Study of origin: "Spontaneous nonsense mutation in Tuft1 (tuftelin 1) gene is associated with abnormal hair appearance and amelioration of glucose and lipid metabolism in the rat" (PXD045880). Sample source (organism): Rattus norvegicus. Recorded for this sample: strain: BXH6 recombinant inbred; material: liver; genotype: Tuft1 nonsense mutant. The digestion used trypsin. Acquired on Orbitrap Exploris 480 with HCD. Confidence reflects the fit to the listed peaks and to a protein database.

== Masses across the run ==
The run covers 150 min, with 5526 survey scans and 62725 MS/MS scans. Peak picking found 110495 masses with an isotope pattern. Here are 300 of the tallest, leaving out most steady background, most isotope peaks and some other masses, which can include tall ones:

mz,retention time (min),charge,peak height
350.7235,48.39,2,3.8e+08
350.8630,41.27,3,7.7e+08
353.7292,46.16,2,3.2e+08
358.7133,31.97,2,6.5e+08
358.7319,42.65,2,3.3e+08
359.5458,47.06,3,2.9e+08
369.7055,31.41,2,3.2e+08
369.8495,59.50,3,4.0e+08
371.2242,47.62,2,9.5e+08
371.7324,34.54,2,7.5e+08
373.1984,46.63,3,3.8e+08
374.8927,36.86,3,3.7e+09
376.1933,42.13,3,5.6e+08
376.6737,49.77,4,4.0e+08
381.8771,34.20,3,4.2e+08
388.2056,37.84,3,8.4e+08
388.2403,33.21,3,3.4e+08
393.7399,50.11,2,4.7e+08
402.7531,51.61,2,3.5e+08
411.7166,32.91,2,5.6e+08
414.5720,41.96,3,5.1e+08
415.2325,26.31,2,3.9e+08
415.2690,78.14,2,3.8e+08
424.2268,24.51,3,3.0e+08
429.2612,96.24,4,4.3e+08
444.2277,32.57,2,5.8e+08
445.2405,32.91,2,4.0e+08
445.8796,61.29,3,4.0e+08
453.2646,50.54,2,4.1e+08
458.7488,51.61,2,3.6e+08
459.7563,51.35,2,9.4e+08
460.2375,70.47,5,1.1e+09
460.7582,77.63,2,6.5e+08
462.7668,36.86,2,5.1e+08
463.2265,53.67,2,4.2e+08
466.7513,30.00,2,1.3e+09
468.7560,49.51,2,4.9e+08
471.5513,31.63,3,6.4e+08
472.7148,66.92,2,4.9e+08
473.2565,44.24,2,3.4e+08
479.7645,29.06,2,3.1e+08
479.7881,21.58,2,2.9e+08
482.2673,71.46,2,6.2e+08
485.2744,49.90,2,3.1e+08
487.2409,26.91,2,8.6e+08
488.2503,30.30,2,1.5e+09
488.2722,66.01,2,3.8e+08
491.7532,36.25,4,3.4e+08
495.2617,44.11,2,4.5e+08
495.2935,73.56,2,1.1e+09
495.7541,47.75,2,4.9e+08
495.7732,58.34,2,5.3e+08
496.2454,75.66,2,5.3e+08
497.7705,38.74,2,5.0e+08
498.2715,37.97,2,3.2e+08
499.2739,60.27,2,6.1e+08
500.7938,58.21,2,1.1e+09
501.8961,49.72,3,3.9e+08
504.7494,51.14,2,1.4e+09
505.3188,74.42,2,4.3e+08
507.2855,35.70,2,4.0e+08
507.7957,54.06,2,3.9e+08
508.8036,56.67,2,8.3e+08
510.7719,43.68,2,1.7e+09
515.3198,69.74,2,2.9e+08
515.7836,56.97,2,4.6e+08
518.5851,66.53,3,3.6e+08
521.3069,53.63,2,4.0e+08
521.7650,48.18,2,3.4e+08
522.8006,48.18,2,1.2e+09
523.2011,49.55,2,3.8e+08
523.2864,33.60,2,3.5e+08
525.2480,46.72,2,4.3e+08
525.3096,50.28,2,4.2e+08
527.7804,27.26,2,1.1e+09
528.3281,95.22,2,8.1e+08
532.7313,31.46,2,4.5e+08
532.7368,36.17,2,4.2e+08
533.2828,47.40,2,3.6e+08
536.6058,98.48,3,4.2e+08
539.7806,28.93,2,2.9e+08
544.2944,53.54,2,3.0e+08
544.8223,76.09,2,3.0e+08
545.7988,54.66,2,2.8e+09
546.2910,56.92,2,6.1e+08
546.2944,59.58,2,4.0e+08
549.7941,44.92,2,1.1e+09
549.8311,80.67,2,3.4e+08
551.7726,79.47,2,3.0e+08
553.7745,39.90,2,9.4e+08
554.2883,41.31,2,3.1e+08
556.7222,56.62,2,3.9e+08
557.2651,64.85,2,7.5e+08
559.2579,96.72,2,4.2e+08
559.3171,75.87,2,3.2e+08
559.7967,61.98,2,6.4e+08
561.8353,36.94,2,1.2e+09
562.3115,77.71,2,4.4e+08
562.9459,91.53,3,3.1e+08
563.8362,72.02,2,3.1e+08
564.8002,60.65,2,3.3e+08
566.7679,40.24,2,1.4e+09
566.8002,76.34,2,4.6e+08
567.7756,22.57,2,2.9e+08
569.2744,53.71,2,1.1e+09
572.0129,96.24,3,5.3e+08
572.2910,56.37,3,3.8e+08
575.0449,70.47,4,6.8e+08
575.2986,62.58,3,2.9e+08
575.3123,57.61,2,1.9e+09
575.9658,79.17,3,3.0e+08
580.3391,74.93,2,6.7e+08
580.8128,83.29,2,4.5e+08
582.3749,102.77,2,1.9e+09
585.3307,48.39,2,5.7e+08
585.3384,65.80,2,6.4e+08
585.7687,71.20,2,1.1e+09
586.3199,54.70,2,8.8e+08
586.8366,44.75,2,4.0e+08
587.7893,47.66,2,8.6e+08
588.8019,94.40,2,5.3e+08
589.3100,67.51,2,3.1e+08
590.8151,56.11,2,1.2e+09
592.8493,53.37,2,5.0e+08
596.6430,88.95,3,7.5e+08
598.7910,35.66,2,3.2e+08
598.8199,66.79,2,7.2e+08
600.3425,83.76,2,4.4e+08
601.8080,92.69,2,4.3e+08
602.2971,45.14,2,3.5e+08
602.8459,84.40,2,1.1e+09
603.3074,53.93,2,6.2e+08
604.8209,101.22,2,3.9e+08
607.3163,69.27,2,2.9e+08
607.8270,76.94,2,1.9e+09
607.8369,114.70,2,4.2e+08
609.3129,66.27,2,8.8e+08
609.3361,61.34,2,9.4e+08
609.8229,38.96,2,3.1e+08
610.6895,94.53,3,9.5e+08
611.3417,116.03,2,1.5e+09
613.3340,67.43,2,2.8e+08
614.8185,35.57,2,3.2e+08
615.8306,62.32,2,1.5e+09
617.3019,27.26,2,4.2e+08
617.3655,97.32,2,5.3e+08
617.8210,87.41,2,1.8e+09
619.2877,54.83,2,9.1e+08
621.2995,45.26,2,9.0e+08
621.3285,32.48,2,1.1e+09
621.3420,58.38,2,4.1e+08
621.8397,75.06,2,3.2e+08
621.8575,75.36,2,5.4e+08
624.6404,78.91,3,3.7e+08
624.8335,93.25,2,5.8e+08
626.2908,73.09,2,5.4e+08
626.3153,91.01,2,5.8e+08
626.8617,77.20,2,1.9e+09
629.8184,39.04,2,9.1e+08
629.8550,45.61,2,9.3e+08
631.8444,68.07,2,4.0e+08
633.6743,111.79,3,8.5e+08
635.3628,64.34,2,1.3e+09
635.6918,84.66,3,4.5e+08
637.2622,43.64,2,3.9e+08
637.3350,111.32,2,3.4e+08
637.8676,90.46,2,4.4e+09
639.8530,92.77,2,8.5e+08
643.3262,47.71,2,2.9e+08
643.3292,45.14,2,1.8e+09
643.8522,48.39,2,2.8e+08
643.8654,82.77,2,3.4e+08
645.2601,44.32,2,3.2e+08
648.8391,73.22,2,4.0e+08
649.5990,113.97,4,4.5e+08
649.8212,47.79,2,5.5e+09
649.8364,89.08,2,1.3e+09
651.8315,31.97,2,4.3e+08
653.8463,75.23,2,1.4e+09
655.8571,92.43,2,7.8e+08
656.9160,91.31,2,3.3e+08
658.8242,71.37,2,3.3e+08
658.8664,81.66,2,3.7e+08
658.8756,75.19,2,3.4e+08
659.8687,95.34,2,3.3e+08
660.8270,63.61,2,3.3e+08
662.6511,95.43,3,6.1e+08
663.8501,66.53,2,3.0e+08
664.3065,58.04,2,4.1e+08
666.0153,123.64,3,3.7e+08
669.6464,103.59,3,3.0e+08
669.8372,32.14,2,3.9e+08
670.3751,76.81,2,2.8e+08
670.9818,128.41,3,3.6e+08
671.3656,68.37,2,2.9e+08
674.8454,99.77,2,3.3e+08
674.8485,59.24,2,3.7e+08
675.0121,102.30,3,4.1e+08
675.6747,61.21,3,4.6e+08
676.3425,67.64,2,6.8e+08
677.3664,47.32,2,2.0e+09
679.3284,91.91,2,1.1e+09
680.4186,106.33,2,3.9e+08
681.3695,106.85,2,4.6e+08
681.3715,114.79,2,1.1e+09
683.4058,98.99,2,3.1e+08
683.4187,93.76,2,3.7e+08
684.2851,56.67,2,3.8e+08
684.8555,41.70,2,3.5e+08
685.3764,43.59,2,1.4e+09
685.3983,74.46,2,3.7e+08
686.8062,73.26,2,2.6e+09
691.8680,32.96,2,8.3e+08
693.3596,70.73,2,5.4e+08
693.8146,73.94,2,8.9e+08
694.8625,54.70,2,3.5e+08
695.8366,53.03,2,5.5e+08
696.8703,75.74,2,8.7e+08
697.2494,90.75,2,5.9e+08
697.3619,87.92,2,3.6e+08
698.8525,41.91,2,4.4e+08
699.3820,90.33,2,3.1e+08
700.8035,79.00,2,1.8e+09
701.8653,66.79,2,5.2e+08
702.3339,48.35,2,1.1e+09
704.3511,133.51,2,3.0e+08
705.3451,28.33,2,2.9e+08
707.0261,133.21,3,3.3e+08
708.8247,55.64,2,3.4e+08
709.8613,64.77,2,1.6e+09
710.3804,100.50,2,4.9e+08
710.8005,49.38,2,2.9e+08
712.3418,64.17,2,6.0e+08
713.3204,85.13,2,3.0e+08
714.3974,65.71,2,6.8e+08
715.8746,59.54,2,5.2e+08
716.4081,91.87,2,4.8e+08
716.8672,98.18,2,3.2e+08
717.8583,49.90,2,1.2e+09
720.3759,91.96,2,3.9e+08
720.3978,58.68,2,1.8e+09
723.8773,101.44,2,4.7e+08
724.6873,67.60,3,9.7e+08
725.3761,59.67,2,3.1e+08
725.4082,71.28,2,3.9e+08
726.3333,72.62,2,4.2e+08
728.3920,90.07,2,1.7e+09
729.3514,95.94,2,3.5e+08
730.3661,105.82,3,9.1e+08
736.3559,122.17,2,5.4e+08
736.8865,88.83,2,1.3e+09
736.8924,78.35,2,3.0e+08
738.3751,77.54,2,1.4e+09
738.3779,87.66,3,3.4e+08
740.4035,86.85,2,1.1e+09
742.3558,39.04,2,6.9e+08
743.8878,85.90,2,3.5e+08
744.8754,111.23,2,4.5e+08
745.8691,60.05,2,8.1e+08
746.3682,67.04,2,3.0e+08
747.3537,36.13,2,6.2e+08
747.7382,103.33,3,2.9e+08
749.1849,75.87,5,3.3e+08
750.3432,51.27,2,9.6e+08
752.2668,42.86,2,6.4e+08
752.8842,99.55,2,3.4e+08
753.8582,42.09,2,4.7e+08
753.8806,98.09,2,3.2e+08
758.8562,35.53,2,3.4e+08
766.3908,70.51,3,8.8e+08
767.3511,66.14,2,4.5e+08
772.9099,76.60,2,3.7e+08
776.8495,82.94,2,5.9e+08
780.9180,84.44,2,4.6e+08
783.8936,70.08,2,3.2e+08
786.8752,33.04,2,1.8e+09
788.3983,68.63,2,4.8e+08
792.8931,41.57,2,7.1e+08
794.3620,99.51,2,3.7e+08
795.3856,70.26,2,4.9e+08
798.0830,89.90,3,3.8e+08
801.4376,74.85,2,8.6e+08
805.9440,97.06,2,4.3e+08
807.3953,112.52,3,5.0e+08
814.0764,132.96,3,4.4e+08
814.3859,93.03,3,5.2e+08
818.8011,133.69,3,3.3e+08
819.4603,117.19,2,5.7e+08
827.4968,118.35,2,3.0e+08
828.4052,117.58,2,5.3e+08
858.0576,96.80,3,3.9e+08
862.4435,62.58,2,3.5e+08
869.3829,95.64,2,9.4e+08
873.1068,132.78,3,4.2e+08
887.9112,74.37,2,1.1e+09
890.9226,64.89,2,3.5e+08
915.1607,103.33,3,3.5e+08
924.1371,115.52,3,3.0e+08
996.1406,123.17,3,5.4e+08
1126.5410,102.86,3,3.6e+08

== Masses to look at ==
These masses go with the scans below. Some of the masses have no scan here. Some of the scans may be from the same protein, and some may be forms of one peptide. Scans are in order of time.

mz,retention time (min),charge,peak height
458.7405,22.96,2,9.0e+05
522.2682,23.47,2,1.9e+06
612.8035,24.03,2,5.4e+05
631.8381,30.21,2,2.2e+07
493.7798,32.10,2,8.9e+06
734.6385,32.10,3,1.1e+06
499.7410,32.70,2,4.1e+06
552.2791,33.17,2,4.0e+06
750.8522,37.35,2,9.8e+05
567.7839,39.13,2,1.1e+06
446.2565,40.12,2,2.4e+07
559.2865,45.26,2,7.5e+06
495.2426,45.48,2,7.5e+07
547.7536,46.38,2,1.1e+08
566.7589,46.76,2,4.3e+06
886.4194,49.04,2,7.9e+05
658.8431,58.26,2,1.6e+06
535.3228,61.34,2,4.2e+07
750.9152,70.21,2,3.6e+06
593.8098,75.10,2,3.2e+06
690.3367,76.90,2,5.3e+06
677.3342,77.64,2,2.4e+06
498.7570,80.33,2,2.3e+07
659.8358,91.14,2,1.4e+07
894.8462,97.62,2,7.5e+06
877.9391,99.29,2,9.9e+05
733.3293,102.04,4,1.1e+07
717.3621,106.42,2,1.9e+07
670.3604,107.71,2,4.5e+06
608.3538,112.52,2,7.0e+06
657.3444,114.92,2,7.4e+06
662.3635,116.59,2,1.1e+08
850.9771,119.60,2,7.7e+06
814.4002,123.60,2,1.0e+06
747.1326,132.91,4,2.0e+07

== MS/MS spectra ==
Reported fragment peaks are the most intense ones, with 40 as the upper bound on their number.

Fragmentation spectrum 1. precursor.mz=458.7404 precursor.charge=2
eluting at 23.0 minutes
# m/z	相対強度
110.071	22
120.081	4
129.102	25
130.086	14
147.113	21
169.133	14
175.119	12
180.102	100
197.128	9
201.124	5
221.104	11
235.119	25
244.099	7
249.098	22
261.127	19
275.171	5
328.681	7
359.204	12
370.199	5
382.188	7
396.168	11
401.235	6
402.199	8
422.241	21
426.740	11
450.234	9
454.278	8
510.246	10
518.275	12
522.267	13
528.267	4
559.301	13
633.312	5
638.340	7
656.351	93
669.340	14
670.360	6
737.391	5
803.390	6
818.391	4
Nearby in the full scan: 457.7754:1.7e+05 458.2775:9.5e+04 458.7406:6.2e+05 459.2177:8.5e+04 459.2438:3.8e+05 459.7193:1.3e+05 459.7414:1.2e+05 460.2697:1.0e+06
ID: IM(ox)PHFQK
Confidence in the match: confident, 99%
Peak identities: 147.113 = y1 | 275.171 = y2 | 422.241 = y3 | 559.301 = y4 | 656.351 = y5 | 328.681 = y5 2+ | 803.390 = y6 | 402.199 = y6 2+ | 261.127 = b2 | 129.102 = y1-H2O | 130.086 = y1-NH3 | 370.199 = y6-CH4SO 2+ | 197.128 = b2-CH4SO | 426.740 = parent-CH4SO 2+ | 450.234 = parent-NH3 2+ | 382.188 = internal PHF | 510.246 = internal PHFQ | 110.071 = Imm-H | 120.081 = Imm-F

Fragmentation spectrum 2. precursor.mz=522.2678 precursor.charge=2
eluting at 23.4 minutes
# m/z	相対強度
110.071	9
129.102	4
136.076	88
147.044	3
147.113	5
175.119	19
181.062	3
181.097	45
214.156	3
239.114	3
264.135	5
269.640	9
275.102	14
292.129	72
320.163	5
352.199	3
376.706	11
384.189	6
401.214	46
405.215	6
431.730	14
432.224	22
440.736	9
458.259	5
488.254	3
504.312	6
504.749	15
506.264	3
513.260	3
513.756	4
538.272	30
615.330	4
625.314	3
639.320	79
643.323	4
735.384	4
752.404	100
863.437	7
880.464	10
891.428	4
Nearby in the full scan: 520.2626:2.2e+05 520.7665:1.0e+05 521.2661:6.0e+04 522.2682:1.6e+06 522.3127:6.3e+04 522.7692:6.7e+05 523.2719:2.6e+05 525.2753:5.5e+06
ID: YQITHPER
Confidence in the match: confident, 99%
Peak identities: 175.119 = y1 | 401.214 = y3 | 538.272 = y4 | 269.640 = y4 2+ | 639.320 = y5 | 320.163 = y5 2+ | 752.404 = y6 | 376.706 = y6 2+ | 880.464 = y7 | 440.736 = y7 2+ | 292.129 = b2 | 405.215 = b3 | 506.264 = b4 | 643.323 = b5 | 384.189 = y3-NH3 | 735.384 = y6-NH3 | 863.437 = y7-NH3 | 431.730 = y7-H2O 2+ | 432.224 = y7-NH3 2+ | 275.102 = b2-NH3 | 488.254 = b4-H2O | 625.314 = b5-H2O | 264.135 = a2 | 513.260 = parent-H2O 2+ | 513.756 = parent-NH3 2+ | 239.114 = internal TH | 352.199 = internal ITH | 110.071 = Imm-H | 136.076 = Imm-Y

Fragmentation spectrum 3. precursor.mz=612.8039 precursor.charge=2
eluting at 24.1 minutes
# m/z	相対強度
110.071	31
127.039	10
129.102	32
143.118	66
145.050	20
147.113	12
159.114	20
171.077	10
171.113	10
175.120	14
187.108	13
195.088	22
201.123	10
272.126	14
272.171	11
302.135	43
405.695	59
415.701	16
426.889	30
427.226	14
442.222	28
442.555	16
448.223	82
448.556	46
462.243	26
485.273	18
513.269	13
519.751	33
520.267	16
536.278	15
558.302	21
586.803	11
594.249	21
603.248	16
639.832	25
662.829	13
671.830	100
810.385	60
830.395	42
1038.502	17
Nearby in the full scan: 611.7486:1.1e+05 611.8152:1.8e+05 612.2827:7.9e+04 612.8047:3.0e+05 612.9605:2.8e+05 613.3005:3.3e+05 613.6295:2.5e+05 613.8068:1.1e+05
ID: SVDIHDSAQPR
Confidence in the match: confident, 99%
Peak identities: 175.120 = y1 | 272.171 = y2 | 558.302 = y5 | 810.385 = y7 | 405.695 = y7 2+ | 462.243 = y8 2+ | 1038.502 = y9 | 519.751 = y9 2+ | 187.108 = b2 | 302.135 = b3 | 159.114 = a2 | 110.071 = Imm-H

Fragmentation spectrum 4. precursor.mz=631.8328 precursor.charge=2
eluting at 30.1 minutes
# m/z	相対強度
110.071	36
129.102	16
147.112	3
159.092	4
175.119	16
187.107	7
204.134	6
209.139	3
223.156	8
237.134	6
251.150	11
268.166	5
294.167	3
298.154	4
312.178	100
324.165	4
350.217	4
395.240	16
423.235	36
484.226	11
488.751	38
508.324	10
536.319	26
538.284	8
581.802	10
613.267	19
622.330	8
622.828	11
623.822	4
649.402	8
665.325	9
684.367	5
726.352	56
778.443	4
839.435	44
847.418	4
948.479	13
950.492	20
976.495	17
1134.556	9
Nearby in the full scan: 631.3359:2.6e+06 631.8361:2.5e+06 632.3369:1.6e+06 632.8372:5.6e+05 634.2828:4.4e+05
ID: KWTYHLTEGK
Confidence in the match: confident, 99%
Peak identities: 147.112 = y1 | 204.134 = y2 | 684.367 = y6 | 948.479 = y8 | 1134.556 = y9 | 129.102 = y1-H2O | 187.107 = y2-NH3 | 298.154 = b2-NH3 | 622.828 = parent-H2O 2+ | 110.071 = Imm-H | 159.092 = Imm-W

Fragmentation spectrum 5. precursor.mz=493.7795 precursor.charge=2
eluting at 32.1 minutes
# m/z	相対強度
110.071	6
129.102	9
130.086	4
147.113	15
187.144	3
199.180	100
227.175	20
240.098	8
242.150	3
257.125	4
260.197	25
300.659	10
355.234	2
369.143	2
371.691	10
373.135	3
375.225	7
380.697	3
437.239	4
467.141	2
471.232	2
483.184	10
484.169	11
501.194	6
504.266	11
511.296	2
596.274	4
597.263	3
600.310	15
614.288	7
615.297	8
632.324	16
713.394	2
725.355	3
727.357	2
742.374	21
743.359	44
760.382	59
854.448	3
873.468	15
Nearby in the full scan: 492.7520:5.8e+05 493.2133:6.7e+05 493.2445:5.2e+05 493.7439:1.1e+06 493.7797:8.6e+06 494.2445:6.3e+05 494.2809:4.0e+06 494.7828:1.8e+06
ID: LIQQEDIK
Confidence in the match: confident, 99%
Peak identities: 147.113 = y1 | 260.197 = y2 | 375.225 = y3 | 504.266 = y4 | 632.324 = y5 | 760.382 = y6 | 380.697 = y6 2+ | 873.468 = y7 | 437.239 = y7 2+ | 227.175 = b2 | 355.234 = b3 | 727.357 = b6 | 129.102 = y1-H2O | 130.086 = y1-NH3 | 615.297 = y5-NH3 | 742.374 = y6-H2O | 743.359 = y6-NH3 | 371.691 = y6-H2O 2+ | 199.180 = a2 | 242.150 = internal IQ | 257.125 = internal QQ | 373.135 = internal QED | 501.194 = internal QQED

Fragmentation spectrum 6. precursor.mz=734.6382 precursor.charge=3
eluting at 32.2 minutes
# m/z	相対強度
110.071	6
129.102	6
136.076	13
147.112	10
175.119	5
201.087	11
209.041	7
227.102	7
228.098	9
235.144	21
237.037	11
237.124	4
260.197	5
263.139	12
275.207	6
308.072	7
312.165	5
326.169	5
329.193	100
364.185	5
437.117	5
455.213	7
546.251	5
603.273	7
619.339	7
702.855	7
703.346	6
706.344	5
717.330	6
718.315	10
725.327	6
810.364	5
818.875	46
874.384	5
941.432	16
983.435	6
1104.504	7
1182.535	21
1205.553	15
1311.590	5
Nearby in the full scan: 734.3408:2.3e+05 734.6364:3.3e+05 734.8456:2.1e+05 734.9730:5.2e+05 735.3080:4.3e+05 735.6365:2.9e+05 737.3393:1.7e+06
ID: SC(mmts)AEEPEVEPEAHEGDGDKK
Confidence in the match: fairly confident, 90%
Peak identities: 147.112 = y1 | 275.207 = y2 | 1182.535 = y11 | 1311.590 = y12 | 818.875 = y15 2+ | 983.435 = y18 2+ | 237.037 = b2 | 308.072 = b3 | 437.117 = b4 | 129.102 = y1-H2O | 810.364 = y15-NH3 2+ | 874.384 = y16-H2O 2+ | 209.041 = a2 | 326.169 = internal PEV | 455.213 = internal EPEV | 110.071 = Imm-H

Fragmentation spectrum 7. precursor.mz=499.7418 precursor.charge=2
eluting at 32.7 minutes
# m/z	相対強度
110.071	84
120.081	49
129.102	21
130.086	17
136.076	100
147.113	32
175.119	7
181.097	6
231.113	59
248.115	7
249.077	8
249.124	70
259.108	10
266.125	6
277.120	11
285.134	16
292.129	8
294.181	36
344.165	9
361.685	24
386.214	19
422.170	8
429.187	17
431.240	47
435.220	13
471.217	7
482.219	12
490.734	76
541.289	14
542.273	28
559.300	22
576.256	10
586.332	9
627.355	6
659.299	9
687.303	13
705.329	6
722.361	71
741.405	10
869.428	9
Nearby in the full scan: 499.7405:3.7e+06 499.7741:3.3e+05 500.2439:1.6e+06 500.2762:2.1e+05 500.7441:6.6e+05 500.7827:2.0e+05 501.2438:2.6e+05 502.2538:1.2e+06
ID: EFYQHFK
Confidence in the match: confident, 99%
Peak identities: 147.113 = y1 | 294.181 = y2 | 431.240 = y3 | 559.300 = y4 | 722.361 = y5 | 361.685 = y5 2+ | 869.428 = y6 | 435.220 = y6 2+ | 277.120 = b2 | 129.102 = y1-H2O | 130.086 = y1-NH3 | 541.289 = y4-H2O | 542.273 = y4-NH3 | 705.329 = y5-NH3 | 259.108 = b2-H2O | 422.170 = b3-H2O | 249.124 = a2 | 490.734 = parent-H2O 2+ | 266.125 = internal QH | 285.134 = internal HF | 292.129 = internal YQ | 429.187 = internal YQH | 576.256 = internal FYQH | 110.071 = Imm-H | 120.081 = Imm-F | 136.076 = Imm-Y

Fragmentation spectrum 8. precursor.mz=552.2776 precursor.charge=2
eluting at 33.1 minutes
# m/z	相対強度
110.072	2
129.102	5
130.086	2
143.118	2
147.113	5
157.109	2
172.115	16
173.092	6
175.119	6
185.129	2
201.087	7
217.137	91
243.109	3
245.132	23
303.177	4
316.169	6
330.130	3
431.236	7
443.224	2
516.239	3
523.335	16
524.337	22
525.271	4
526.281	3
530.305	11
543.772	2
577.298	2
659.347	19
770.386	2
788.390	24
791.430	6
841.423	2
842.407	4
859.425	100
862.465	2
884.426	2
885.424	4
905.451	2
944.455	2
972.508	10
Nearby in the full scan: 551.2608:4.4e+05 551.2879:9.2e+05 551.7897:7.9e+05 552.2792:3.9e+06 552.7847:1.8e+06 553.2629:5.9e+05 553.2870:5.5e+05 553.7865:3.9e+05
ID: MIAEEVQQR
Confidence in the match: confident, 99%
Peak identities: 175.119 = y1 | 303.177 = y2 | 431.236 = y3 | 530.305 = y4 | 659.347 = y5 | 788.390 = y6 | 859.425 = y7 | 972.508 = y8 | 245.132 = b2 | 316.169 = b3 | 157.109 = y1-H2O | 770.386 = y6-H2O | 841.423 = y7-H2O | 842.407 = y7-NH3 | 217.137 = a2 | 173.092 = internal AE-CO | 185.129 = internal IA | 201.087 = internal AE | 330.130 = internal AEE

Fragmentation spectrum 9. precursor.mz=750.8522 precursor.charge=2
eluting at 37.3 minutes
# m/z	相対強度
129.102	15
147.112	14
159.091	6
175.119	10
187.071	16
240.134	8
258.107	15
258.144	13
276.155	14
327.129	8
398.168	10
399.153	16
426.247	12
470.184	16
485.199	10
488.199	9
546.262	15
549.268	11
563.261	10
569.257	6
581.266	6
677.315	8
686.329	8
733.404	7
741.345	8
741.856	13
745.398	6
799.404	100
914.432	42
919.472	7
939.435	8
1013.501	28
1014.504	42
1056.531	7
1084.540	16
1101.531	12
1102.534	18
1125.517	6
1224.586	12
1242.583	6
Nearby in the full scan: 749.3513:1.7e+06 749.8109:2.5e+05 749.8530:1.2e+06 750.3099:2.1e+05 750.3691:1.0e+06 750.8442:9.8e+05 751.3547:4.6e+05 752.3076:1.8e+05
ID: ETGEAVDPGVAGAGDR
Confidence in the match: fairly confident, 90%
Peak identities: 175.119 = y1 | 546.262 = y6 | 799.404 = y9 | 914.432 = y10 | 1013.501 = y11 | 1084.540 = y12 | 686.329 = y15 2+ | 488.199 = b5 | 399.153 = b4-H2O | 470.184 = b5-H2O | 569.257 = b6-H2O | 187.071 = internal GE | 258.107 = internal GEA

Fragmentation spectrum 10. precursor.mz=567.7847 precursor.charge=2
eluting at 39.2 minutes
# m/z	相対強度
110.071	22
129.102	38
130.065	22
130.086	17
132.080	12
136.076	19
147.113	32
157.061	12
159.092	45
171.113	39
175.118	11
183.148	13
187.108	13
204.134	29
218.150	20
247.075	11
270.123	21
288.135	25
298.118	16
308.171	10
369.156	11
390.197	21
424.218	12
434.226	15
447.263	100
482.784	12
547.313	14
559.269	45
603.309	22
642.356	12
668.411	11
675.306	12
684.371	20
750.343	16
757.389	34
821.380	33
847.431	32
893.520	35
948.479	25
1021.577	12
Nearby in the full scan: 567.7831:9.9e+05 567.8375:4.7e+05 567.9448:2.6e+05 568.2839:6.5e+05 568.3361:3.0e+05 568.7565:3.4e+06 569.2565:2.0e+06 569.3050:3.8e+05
Compared with scan 4, the neutral mass is about 128.10 Da lighter. The peaks in common include that scan's y1, y2, y6 and y8.
ID: WTYHLTEGK
Confidence in the match: confident, 99%
Peak identities: 147.113 = y1 | 204.134 = y2 | 434.226 = y4 | 547.313 = y5 | 684.371 = y6 | 847.431 = y7 | 424.218 = y7 2+ | 948.479 = y8 | 288.135 = b2 | 129.102 = y1-H2O | 130.086 = y1-NH3 | 187.108 = y2-NH3 | 270.123 = b2-H2O | 559.269 = parent-NH3 2+ | 110.071 = Imm-H | 136.076 = Imm-Y | 159.092 = Imm-W

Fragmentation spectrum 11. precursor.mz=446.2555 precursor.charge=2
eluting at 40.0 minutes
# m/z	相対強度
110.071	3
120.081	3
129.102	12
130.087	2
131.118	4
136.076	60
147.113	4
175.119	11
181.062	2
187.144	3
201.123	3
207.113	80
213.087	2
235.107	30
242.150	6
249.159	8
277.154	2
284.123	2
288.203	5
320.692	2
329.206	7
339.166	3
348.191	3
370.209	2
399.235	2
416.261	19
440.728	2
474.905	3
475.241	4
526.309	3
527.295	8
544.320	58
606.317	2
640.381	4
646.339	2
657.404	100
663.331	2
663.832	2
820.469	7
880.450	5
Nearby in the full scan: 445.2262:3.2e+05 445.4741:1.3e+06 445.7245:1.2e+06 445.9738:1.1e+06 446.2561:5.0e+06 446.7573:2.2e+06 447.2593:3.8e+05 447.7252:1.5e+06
ID: AYLQQLR
Confidence in the match: fairly confident, 95%
Peak identities: 175.119 = y1 | 288.203 = y2 | 416.261 = y3 | 544.320 = y4 | 657.404 = y5 | 329.206 = y5 2+ | 820.469 = y6 | 235.107 = b2 | 348.191 = b3 | 399.235 = y3-NH3 | 526.309 = y4-H2O | 527.295 = y4-NH3 | 640.381 = y5-NH3 | 320.692 = y5-NH3 2+ | 207.113 = a2 | 242.150 = internal LQ | 249.159 = internal YL-CO | 277.154 = internal YL | 370.209 = internal LQQ | 136.076 = Imm-Y

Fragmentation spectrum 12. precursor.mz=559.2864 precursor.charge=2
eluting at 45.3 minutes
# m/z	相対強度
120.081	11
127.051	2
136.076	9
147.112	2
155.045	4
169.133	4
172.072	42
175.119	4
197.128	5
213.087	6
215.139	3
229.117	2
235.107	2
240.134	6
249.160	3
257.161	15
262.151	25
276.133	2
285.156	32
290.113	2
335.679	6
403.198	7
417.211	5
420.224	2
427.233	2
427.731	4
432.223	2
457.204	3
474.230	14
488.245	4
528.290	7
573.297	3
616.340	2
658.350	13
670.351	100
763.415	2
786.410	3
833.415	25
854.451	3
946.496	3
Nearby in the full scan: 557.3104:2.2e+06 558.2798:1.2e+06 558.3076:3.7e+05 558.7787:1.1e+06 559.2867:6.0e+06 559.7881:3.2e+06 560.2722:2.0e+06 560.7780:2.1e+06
ID: GNIYPVPDSR
Confidence in the match: confident, 99%
Peak identities: 175.119 = y1 | 262.151 = y2 | 474.230 = y4 | 573.297 = y5 | 670.351 = y6 | 335.679 = y6 2+ | 833.415 = y7 | 417.211 = y7 2+ | 946.496 = y8 | 172.072 = b2 | 285.156 = b3 | 457.204 = y4-NH3 | 155.045 = b2-NH3 | 257.161 = a3 | 169.133 = internal PV-CO | 197.128 = internal PV | 213.087 = internal PD | 136.076 = Imm-Y

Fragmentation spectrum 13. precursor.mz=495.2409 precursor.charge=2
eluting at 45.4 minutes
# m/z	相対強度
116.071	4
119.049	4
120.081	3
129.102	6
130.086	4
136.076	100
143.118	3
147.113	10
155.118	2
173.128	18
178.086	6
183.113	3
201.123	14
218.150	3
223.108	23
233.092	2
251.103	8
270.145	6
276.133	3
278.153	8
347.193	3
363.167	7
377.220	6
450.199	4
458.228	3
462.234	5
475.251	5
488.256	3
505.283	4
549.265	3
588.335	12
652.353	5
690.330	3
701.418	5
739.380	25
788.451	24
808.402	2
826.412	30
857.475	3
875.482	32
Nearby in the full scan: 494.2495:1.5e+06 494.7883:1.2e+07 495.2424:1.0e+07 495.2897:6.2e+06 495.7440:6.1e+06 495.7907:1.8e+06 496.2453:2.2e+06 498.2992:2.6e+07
ID: YSSFQVMK
Confidence in the match: confident, 99%
Peak identities: 147.113 = y1 | 278.153 = y2 | 377.220 = y3 | 505.283 = y4 | 652.353 = y5 | 739.380 = y6 | 826.412 = y7 | 251.103 = b2 | 129.102 = y1-H2O | 130.086 = y1-NH3 | 488.256 = y4-NH3 | 808.402 = y7-H2O | 233.092 = b2-H2O | 223.108 = a2 | 276.133 = internal FQ | 363.167 = internal SFQ | 450.199 = internal SSFQ | 462.234 = internal SFQV | 120.081 = Imm-F | 136.076 = Imm-Y

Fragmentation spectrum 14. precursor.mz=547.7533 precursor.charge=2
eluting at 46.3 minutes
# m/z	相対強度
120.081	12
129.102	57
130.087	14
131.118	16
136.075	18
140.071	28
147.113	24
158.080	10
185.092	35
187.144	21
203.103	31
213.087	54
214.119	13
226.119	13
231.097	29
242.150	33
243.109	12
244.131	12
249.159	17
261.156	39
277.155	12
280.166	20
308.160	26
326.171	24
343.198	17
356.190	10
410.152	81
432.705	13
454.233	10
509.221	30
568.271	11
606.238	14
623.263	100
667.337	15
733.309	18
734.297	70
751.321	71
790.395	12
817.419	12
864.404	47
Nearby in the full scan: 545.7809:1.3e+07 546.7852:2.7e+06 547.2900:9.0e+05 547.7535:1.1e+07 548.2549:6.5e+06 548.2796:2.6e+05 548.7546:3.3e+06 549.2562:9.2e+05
ID: ETLQNVC(mmts)NK
Confidence in the match: confident, 99%
Peak identities: 147.113 = y1 | 261.156 = y2 | 410.152 = y3 | 509.221 = y4 | 623.263 = y5 | 751.321 = y6 | 864.404 = y7 | 432.705 = y7 2+ | 231.097 = b2 | 129.102 = y1-H2O | 130.087 = y1-NH3 | 244.131 = y2-NH3 | 606.238 = y5-NH3 | 734.297 = y6-NH3 | 213.087 = b2-H2O | 326.171 = b3-H2O | 454.233 = b4-H2O | 568.271 = b5-H2O | 667.337 = b6-H2O | 203.103 = a2 | 214.119 = internal NV | 242.150 = internal LQ | 243.109 = internal QN | 343.198 = internal TLQ | 356.190 = internal LQN

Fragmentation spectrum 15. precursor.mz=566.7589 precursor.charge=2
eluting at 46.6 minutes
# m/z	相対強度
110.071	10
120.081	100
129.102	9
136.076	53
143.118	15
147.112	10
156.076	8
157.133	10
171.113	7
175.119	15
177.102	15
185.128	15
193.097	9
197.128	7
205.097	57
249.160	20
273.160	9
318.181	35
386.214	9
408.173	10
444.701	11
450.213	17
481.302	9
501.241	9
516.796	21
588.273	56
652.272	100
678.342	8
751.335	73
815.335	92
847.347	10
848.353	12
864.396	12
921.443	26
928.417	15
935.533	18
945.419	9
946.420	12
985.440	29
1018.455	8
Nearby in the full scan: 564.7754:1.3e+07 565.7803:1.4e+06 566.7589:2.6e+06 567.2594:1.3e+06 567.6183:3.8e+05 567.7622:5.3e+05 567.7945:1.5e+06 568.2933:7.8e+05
ID: FGLYSDQM(ox)R
Confidence in the match: confident, 99%
Peak identities: 175.119 = y1 | 450.213 = y3 | 652.272 = y5 | 815.335 = y6 | 408.173 = y6 2+ | 928.417 = y7 | 985.440 = y8 | 205.097 = b2 | 318.181 = b3 | 386.214 = y3-CH4SO | 501.241 = y4-CH4SO | 588.273 = y5-CH4SO | 751.335 = y6-CH4SO | 921.443 = y8-CH4SO | 177.102 = a2 | 143.118 = internal GL-CO | 171.113 = internal GL | 120.081 = Imm-F | 136.076 = Imm-Y

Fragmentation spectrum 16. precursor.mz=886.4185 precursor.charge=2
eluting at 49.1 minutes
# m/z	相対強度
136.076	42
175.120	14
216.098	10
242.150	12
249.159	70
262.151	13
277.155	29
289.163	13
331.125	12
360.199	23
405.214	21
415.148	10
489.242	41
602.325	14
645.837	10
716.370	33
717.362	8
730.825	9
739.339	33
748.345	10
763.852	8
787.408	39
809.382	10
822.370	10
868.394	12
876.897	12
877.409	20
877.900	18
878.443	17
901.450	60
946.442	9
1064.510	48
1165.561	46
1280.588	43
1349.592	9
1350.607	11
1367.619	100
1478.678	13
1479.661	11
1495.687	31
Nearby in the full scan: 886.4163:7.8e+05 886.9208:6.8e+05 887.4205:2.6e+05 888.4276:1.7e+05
ID: YLQSDTYNANIEANR
Confidence in the match: confident, 99%
Peak identities: 175.120 = y1 | 289.163 = y2 | 360.199 = y3 | 489.242 = y4 | 602.325 = y5 | 716.370 = y6 | 787.408 = y7 | 901.450 = y8 | 1064.510 = y9 | 1165.561 = y10 | 1280.588 = y11 | 1367.619 = y12 | 1495.687 = y13 | 748.345 = y13 2+ | 277.155 = b2 | 405.214 = b3 | 739.339 = y13-H2O 2+ | 249.159 = a2 | 877.409 = parent-H2O 2+ | 877.900 = parent-NH3 2+ | 216.098 = internal QS | 242.150 = internal LQ | 331.125 = internal QSD | 136.076 = Imm-Y

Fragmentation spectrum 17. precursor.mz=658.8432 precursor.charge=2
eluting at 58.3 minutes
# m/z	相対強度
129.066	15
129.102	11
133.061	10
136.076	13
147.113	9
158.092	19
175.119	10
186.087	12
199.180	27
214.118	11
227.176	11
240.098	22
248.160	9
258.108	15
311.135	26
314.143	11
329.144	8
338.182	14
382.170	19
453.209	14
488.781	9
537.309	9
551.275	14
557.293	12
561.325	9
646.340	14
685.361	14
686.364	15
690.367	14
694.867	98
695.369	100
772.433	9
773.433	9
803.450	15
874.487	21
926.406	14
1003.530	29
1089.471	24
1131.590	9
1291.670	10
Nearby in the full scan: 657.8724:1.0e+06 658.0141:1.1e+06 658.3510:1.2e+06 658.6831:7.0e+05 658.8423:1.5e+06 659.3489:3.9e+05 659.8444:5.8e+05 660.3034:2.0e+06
ID: NAQEALEAIETK
Confidence in the match: confident, 99%
Peak identities: 147.113 = y1 | 248.160 = y2 | 561.325 = y5 | 690.367 = y6 | 803.450 = y7 | 874.487 = y8 | 1003.530 = y9 | 1131.590 = y10 | 186.087 = b2 | 314.143 = b3 | 129.102 = y1-H2O | 557.293 = y10-H2O 2+ | 158.092 = a2 | 311.135 = internal AQE-H2O | 329.144 = internal AQE

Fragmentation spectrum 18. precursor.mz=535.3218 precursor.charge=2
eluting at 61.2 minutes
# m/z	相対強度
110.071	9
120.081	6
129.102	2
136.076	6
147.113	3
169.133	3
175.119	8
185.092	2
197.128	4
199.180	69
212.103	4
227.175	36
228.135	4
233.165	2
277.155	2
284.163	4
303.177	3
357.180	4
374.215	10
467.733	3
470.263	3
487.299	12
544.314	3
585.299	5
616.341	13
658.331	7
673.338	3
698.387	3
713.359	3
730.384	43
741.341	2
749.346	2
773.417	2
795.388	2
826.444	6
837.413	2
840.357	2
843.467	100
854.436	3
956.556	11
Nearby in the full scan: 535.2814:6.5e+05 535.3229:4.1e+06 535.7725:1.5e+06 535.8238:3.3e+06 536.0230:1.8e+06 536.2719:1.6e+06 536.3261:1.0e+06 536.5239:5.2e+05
ID: IILNELAQR
Confidence in the match: confident, 99%
Peak identities: 175.119 = y1 | 303.177 = y2 | 374.215 = y3 | 487.299 = y4 | 616.341 = y5 | 730.384 = y6 | 843.467 = y7 | 956.556 = y8 | 227.175 = b2 | 713.359 = y6-NH3 | 357.180 = y6-NH3 2+ | 826.444 = y7-NH3 | 199.180 = a2 | 228.135 = internal LN | 470.263 = internal ILNE

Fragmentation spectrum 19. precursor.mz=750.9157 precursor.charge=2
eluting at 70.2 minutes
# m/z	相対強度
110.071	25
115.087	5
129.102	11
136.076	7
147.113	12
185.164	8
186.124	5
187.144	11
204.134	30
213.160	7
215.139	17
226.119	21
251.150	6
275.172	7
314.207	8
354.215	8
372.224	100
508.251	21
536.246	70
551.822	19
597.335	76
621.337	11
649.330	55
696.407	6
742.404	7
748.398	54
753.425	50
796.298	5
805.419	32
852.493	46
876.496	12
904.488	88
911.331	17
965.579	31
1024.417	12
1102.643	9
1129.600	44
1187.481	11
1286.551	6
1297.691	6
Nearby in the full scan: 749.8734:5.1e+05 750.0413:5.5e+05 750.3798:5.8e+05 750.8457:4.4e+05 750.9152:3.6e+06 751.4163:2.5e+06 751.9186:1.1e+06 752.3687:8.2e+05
ID: (pyro)-QSSLHLVGVPQPAGK
Confidence in the match: confident, 99%
Peak identities: 147.113 = y1 | 204.134 = y2 | 275.172 = y3 | 372.224 = y4 | 597.335 = y6 | 696.407 = y7 | 753.425 = y8 | 852.493 = y9 | 965.579 = y10 | 1102.643 = y11 | 551.822 = y11 2+ | 536.246 = b5 | 649.330 = b6 | 748.398 = b7 | 805.419 = b8 | 904.488 = b9 | 1129.600 = b11 | 1297.691 = b13 | 129.102 = y1-H2O | 186.124 = y2-H2O | 354.215 = y4-H2O | 508.251 = a5 | 621.337 = a6 | 876.496 = a9 | 742.404 = parent-NH3 2+ | 185.164 = internal LV-CO | 213.160 = internal LV | 226.119 = internal PQ | 251.150 = internal LH | 110.071 = Imm-H

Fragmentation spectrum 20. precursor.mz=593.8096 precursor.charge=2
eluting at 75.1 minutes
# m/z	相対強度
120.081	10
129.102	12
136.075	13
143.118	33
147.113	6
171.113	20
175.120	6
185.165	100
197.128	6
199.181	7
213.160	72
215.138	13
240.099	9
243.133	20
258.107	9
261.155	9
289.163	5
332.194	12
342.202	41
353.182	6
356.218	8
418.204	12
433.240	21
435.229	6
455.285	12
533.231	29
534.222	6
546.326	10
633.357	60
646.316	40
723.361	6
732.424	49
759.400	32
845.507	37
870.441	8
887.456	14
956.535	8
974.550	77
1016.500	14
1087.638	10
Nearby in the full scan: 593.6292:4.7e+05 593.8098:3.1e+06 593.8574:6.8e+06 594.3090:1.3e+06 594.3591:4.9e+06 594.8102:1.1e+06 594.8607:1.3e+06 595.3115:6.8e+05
ID: GLEQLLDENR
Confidence in the match: confident, 99%
Peak identities: 175.120 = y1 | 289.163 = y2 | 418.204 = y3 | 533.231 = y4 | 646.316 = y5 | 759.400 = y6 | 887.456 = y7 | 1016.500 = y8 | 171.113 = b2 | 435.229 = y7-H2O 2+ | 143.118 = a2 | 342.202 = internal LLD

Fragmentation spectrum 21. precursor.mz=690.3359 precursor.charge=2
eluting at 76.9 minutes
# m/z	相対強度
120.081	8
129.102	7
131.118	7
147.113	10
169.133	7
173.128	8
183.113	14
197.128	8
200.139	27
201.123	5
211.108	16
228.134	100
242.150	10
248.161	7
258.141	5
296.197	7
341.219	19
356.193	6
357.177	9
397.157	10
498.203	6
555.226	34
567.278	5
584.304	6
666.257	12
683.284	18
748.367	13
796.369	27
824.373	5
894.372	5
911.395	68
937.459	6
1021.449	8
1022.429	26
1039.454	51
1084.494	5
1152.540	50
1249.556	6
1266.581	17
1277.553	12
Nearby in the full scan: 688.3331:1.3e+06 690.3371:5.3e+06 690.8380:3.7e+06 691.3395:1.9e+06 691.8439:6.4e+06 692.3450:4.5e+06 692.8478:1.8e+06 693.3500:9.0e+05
ID: INLQDLQGTC(mmts)TK
Confidence in the match: confident, 99%
Peak identities: 147.113 = y1 | 248.161 = y2 | 397.157 = y3 | 498.203 = y4 | 555.226 = y5 | 683.284 = y6 | 796.369 = y7 | 911.395 = y8 | 1039.454 = y9 | 1152.540 = y10 | 1266.581 = y11 | 228.134 = b2 | 341.219 = b3 | 584.304 = b5 | 129.102 = y1-H2O | 666.257 = y6-NH3 | 894.372 = y8-NH3 | 1021.449 = y9-H2O | 1022.429 = y9-NH3 | 1249.556 = y11-NH3 | 211.108 = b2-NH3 | 567.278 = b5-NH3 | 200.139 = a2 | 242.150 = internal LQ | 356.193 = internal NLQ | 357.177 = internal LQD

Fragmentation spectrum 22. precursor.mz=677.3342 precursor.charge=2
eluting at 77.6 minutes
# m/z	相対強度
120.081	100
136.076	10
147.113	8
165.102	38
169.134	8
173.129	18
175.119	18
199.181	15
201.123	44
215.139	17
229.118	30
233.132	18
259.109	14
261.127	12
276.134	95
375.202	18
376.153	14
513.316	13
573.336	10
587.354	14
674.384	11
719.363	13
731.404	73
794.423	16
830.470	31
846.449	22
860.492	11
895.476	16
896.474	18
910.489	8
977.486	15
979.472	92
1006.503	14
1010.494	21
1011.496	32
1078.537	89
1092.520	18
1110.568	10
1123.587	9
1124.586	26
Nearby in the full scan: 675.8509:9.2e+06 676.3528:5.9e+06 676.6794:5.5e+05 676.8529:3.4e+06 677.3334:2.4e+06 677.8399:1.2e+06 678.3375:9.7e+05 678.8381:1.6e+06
ID: FQVC(mmts)VGSPTTLR
Confidence in the match: confident, 99%
Peak identities: 175.119 = y1 | 587.354 = y5 | 674.384 = y6 | 731.404 = y7 | 830.470 = y8 | 979.472 = y9 | 1078.537 = y10 | 276.134 = b2 | 375.202 = b3 | 259.109 = b2-NH3 | 215.139 = internal TL | 120.081 = Imm-F

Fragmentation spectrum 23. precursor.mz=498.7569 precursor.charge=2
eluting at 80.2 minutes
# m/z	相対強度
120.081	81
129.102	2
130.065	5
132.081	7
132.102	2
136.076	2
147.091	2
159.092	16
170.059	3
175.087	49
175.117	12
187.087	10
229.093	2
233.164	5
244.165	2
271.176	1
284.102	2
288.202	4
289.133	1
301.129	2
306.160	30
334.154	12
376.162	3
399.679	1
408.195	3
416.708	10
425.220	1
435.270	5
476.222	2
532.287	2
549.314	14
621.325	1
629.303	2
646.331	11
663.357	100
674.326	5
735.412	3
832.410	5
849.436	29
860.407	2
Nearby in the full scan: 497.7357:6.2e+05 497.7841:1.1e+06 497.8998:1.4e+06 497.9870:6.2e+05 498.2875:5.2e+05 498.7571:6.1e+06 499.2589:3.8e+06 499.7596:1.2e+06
ID: FWNNFLR
Confidence in the match: confident, 99%
Peak identities: 175.117 = y1 | 288.202 = y2 | 435.270 = y3 | 549.314 = y4 | 663.357 = y5 | 849.436 = y6 | 425.220 = y6 2+ | 334.154 = b2 | 271.176 = y2-NH3 | 532.287 = y4-NH3 | 646.331 = y5-NH3 | 832.410 = y6-NH3 | 416.708 = y6-NH3 2+ | 306.160 = a2 | 229.093 = internal NN | 301.129 = internal WN | 376.162 = internal NNF | 120.081 = Imm-F | 159.092 = Imm-W

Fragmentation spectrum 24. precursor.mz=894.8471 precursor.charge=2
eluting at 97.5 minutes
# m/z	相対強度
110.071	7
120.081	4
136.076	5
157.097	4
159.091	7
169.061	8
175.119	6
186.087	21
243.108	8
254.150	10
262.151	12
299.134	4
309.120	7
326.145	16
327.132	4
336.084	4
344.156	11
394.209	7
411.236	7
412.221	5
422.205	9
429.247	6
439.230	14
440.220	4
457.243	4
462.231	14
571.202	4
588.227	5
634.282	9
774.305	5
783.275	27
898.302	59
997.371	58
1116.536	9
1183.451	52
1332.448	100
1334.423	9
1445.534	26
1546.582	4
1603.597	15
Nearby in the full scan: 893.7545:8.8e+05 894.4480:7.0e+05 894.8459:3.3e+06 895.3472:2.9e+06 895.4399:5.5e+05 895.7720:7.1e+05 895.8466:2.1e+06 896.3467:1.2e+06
ID: GQGTIC(mmts)WVDC(mmts)GDAESR
Confidence in the match: confident, 99%
Peak identities: 175.119 = y1 | 262.151 = y2 | 462.231 = y4 | 634.282 = y6 | 783.275 = y7 | 898.302 = y8 | 997.371 = y9 | 1183.451 = y10 | 1332.448 = y11 | 1445.534 = y12 | 1546.582 = y13 | 1603.597 = y14 | 186.087 = b2 | 243.108 = b3 | 344.156 = b4 | 457.243 = b5 | 169.061 = b2-NH3 | 326.145 = b4-H2O | 327.132 = b4-NH3 | 439.230 = b5-H2O | 588.227 = b6-H2O | 774.305 = b7-H2O | 429.247 = a5 | 336.084 = internal C(mmts)W | 159.091 = Imm-W

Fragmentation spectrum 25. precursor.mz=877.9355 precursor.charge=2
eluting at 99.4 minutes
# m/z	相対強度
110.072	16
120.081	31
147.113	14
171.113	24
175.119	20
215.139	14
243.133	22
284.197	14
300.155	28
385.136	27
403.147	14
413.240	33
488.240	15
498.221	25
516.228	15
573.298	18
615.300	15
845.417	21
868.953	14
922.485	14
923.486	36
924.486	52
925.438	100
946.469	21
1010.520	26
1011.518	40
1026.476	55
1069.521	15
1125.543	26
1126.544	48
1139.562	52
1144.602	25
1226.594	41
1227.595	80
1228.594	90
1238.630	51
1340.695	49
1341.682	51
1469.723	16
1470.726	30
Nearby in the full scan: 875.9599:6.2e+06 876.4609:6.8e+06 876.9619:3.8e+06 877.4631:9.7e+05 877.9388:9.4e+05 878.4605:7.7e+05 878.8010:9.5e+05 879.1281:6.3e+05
ID: (pyro)-QVSLADSLNHAVGFASR
Confidence in the match: tentative, 55%
Alternatives: MGPAGSKGEPGTMGPPGVK, doubtful, 15%; something else, doubtful, 30%
More than one peptide fits the precursor and some of the fragments.
Peak identities, assuming the first: 175.119 = y1 | 868.953 = parent-H2O 2+ | 110.072 = Imm-H | 120.081 = Imm-F

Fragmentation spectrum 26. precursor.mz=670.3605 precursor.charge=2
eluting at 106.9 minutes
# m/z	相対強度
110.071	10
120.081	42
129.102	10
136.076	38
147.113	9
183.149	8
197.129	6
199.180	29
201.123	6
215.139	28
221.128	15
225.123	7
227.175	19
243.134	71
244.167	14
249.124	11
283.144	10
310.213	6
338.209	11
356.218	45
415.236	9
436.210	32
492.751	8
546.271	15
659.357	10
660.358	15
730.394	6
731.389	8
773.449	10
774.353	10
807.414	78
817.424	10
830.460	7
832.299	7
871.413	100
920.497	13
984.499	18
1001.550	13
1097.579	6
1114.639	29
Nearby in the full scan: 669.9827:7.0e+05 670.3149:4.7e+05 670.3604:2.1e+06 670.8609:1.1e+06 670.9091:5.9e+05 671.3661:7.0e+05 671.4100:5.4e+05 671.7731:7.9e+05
ID: ELILPGFTFM(ox)R
Confidence in the match: fairly confident, 90%
Peak identities: 774.353 = y6 | 871.413 = y7 | 436.210 = y7 2+ | 984.499 = y8 | 492.751 = y8 2+ | 1097.579 = y9 | 243.134 = b2 | 356.218 = b3 | 807.414 = y7-CH4SO | 920.497 = y8-CH4SO | 225.123 = b2-H2O | 338.209 = b3-H2O | 215.139 = a2 | 199.180 = internal LI-CO | 221.128 = internal FT-CO | 227.175 = internal LI | 249.124 = internal FT | 415.236 = internal LPGF | 120.081 = Imm-F

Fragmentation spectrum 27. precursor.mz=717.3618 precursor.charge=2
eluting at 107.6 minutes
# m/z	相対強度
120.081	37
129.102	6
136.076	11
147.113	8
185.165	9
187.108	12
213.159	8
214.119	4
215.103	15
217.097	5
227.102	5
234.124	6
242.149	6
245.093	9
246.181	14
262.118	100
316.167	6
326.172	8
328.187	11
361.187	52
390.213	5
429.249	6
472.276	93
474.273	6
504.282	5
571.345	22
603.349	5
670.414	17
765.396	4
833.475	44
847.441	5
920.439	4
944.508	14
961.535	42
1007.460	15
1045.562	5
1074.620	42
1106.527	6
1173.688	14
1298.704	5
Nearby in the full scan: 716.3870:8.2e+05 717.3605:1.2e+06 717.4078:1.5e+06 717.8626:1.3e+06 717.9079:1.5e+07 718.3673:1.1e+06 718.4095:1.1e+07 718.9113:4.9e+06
ID: DVLVSGYYFWGK
Confidence in the match: confident, 99%
Peak identities: 147.113 = y1 | 390.213 = y3 | 1007.460 = y8 | 1106.527 = y9 | 215.103 = b2 | 328.187 = b3 | 129.102 = y1-H2O | 187.108 = a2 | 120.081 = Imm-F | 136.076 = Imm-Y
Apparently also in the isolation window: FNVLQYVVPEVK (2+), giving 246.181 = y2 | 262.118 = b2 | 361.187 = b3 | 472.276 = y4 | 474.273 = b4 | 571.345 = y5 | 670.414 = y6 | 765.396 = b6 | 833.475 = y7 | 961.535 = y8 | 1074.620 = y9 | 1173.688 = y10

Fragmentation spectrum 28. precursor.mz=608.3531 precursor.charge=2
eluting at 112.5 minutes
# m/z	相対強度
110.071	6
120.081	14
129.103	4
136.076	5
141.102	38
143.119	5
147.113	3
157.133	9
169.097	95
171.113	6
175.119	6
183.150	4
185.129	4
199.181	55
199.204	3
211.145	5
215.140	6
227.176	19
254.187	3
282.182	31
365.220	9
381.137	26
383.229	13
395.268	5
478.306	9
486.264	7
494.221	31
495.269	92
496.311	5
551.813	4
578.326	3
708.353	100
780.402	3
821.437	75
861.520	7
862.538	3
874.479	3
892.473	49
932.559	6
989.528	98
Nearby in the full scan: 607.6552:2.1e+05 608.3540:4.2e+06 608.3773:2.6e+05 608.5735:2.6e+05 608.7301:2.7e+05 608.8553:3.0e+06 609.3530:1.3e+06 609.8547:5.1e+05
ID: LLPAITILGC(mmts)R
Confidence in the match: confident, 99%
Peak identities: 175.119 = y1 | 381.137 = y3 | 494.221 = y4 | 708.353 = y6 | 821.437 = y7 | 892.473 = y8 | 989.528 = y9 | 495.269 = y9 2+ | 551.813 = y10 2+ | 227.176 = b2 | 395.268 = b4 | 486.264 = y9-H2O 2+ | 199.181 = a2 | 141.102 = internal PA-CO | 143.119 = internal LG-CO | 157.133 = internal AI-CO | 169.097 = internal PA | 171.113 = internal LG | 183.150 = internal LP-CO | 185.129 = internal AI | 211.145 = internal LP | 215.140 = internal IT | 282.182 = internal LPA | 383.229 = internal PAIT | 496.311 = internal PAITI

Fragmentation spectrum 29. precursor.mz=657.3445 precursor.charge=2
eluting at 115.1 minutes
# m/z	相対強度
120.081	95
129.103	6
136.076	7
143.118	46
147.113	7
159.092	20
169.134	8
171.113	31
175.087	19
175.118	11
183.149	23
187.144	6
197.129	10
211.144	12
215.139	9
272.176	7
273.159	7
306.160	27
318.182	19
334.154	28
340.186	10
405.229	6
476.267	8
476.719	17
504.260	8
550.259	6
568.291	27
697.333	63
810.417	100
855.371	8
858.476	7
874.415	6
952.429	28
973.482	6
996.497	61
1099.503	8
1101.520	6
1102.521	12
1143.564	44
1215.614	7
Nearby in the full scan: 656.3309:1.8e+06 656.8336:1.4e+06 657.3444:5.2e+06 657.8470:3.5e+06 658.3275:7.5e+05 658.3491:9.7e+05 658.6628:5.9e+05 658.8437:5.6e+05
ID: AVFWIEYVMR
Confidence in the match: confident, 99%
Peak identities: 175.118 = y1 | 306.160 = y2 | 405.229 = y3 | 568.291 = y4 | 697.333 = y5 | 810.417 = y6 | 996.497 = y7 | 1143.564 = y8 | 171.113 = b2 | 318.182 = b3 | 504.260 = b4 | 143.118 = a2 | 476.267 = a4 | 334.154 = internal FW | 120.081 = Imm-F | 136.076 = Imm-Y | 159.092 = Imm-W

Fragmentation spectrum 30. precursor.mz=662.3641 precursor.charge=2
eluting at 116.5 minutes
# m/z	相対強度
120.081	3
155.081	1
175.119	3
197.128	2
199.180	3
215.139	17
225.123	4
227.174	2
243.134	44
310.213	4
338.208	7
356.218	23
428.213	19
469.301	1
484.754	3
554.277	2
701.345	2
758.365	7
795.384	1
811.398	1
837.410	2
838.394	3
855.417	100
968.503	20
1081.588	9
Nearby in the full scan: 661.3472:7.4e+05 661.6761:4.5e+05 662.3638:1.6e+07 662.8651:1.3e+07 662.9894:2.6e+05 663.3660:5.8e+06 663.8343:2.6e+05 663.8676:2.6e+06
Compared with scan 26, the neutral mass is about 15.99 Da lighter. Shared peaks include that scan's b2 and b3. Shifted by that mass, divided by the ion's charge: scan 26's y6 to 758.365, y7 to 855.417, y7 2+ to 428.213, y8 to 968.503, y8 2+ to 484.754.
ID: ELILPGFTFMR
Confidence in the match: confident, 99%
Peak identities: 175.119 = y1 | 554.277 = y4 | 701.345 = y5 | 758.365 = y6 | 855.417 = y7 | 428.213 = y7 2+ | 968.503 = y8 | 484.754 = y8 2+ | 1081.588 = y9 | 243.134 = b2 | 356.218 = b3 | 469.301 = b4 | 837.410 = y7-H2O | 838.394 = y7-NH3 | 225.123 = b2-H2O | 338.208 = b3-H2O | 215.139 = a2 | 155.081 = internal PG | 199.180 = internal LI-CO | 227.174 = internal LI | 120.081 = Imm-F

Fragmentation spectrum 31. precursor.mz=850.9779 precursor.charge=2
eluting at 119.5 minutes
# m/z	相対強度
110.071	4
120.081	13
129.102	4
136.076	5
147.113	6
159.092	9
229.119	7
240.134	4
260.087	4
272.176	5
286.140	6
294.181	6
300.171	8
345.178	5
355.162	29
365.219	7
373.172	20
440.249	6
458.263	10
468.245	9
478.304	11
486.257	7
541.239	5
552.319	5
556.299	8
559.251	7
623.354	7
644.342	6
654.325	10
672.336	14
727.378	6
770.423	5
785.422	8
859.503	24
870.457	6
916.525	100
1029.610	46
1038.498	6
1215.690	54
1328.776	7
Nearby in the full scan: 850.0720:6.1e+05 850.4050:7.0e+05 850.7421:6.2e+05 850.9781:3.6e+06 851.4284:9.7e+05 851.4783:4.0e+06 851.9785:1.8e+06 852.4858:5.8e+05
ID: LDGSIWLGPNAVLAFK
Confidence in the match: confident, 99%
Peak identities: 147.113 = y1 | 294.181 = y2 | 365.219 = y3 | 478.304 = y4 | 859.503 = y8 | 916.525 = y9 | 1029.610 = y10 | 1215.690 = y11 | 1328.776 = y12 | 229.119 = b2 | 286.140 = b3 | 373.172 = b4 | 486.257 = b5 | 672.336 = b6 | 785.422 = b7 | 129.102 = y1-H2O | 355.162 = b4-H2O | 468.245 = b5-H2O | 654.325 = b6-H2O | 345.178 = a4 | 458.263 = a5 | 644.342 = a6 | 260.087 = internal DGS | 272.176 = internal IW-CO | 300.171 = internal IW | 120.081 = Imm-F | 159.092 = Imm-W

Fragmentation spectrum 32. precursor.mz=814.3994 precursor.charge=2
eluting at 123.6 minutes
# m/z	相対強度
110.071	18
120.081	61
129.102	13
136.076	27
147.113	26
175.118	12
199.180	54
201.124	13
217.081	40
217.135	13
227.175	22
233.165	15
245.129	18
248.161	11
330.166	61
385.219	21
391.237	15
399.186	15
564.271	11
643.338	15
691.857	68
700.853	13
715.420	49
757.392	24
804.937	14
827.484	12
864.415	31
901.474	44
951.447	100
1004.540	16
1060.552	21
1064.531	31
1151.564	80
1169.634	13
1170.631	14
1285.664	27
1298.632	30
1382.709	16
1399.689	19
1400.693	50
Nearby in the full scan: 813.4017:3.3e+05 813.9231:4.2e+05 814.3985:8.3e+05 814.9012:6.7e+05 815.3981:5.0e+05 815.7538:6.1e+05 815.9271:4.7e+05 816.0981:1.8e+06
ID: TDLFSISC(mmts)PGGIMLK
Confidence in the match: confident, 99%
Peak identities: 147.113 = y1 | 391.237 = y3 | 715.420 = y7 | 864.415 = y8 | 951.447 = y9 | 1064.531 = y10 | 1151.564 = y11 | 1298.632 = y12 | 217.081 = b2 | 330.166 = b3 | 564.271 = b5 | 129.102 = y1-H2O | 201.124 = internal SI | 120.081 = Imm-F

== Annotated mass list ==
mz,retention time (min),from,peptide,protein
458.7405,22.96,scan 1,IM(ox)PHFQK,Pdia5
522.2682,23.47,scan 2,YQITHPER,Gmppa
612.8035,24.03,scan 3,SVDIHDSAQPR,Arfgef1
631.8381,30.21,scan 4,KWTYHLTEGK,Apom
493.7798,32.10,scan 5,LIQQEDIK,L2hgdh
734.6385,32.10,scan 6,SC(mmts)AEEPEVEPEAHEGDGDKK,Hdgf
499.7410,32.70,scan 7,EFYQHFK,Cyp39a1
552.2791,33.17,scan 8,MIAEEVQQR,L2hgdh
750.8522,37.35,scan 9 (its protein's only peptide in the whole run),ETGEAVDPGVAGAGDR,Erich5 (rests on one peptide)
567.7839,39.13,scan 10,WTYHLTEGK,Apom
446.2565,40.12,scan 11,AYLQQLR,Actin-related protein 2/3 complex subunit 3 (A6J198)
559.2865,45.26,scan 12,GNIYPVPDSR,L2hgdh
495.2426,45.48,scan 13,YSSFQVMK,Sult2a6 (or a close relative)
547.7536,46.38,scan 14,ETLQNVC(mmts)NK,Sult2a6 (or a close relative)
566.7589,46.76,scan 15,FGLYSDQM(ox)R,Apoa1
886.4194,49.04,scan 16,YLQSDTYNANIEANR,Bco1
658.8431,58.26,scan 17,NAQEALEAIETK,Xpot
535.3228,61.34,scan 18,IILNELAQR,Ugt2b1
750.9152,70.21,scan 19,(pyro)-QSSLHLVGVPQPAGK,Cyp39a1
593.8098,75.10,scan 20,GLEQLLDENR,Cul4a
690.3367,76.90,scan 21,INLQDLQGTC(mmts)TK,Hmgcr
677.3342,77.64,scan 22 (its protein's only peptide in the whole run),FQVC(mmts)VGSPTTLR,Mcpt2 (rests on one peptide)
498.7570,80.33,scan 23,FWNNFLR,Ndufb6
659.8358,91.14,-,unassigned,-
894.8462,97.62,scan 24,GQGTIC(mmts)WVDC(mmts)GDAESR,Pdia5
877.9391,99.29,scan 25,(pyro)-QVSLADSLNHAVGFASR (uncertain),"Xpot, if the peptide is right"
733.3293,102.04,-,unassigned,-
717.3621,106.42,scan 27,DVLVSGYYFWGK,Sult2a6
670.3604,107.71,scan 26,ELILPGFTFM(ox)R,Sult2a6
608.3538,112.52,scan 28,LLPAITILGC(mmts)R,Gmppa
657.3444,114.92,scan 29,AVFWIEYVMR,Ugt2b1
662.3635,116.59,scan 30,ELILPGFTFMR,Sult2a6
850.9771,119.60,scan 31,LDGSIWLGPNAVLAFK,L2hgdh
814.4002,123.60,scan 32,TDLFSISC(mmts)PGGIMLK,Apom
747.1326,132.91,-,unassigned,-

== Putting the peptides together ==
- Scans 1 and 24: 2 peptides of Protein disulfide-isomerase A5 (Pdia5, Q5I0H9). These scans cover residues 74-89 and 186-192 of its 517 residues.
- Scans 2 and 28: 2 peptides of Mannose-1-phosphate guanylyltransferase regulatory subunit alpha (Gmppa, Q5XIC1). These scans cover residues 265-272 and 380-390 of its 420 residues.
- Scans 4, 10 and 32: 3 peptides of Apolipoprotein M (Apom, P14630). These scans cover residues 99-108 and 123-137 of its 190 residues.
- Scans 5, 8, 12 and 31: 4 peptides of L-2-hydroxyglutarate dehydrogenase, mitochondrial (L2hgdh, D3ZVS2). These scans cover residues 166-173, 298-307, 319-334 and 460-468 of its 471 residues.
- Scans 7 and 19: 2 peptides of Cytochrome P450, family 39, subfamily a, polypeptide 1 (Cyp39a1, D4AE09). These scans cover residues 192-198 and 412-426 of its 435 residues.
- Scans 13, 14, 26, 27 and 30: 4 peptides of Sulfotransferase 2A6 (Sult2a6, P22789). These scans cover residues 20-28, 124-135, 216-223 and 236-246 of its 284 residues. 2 of the peptides could also come from a close relative.
- Scans 18 and 29: 2 peptides of UDP-glucuronosyltransferase 2B1 (Ugt2b1, P09875). These scans cover residues 41-49 and 461-470 of its 529 residues.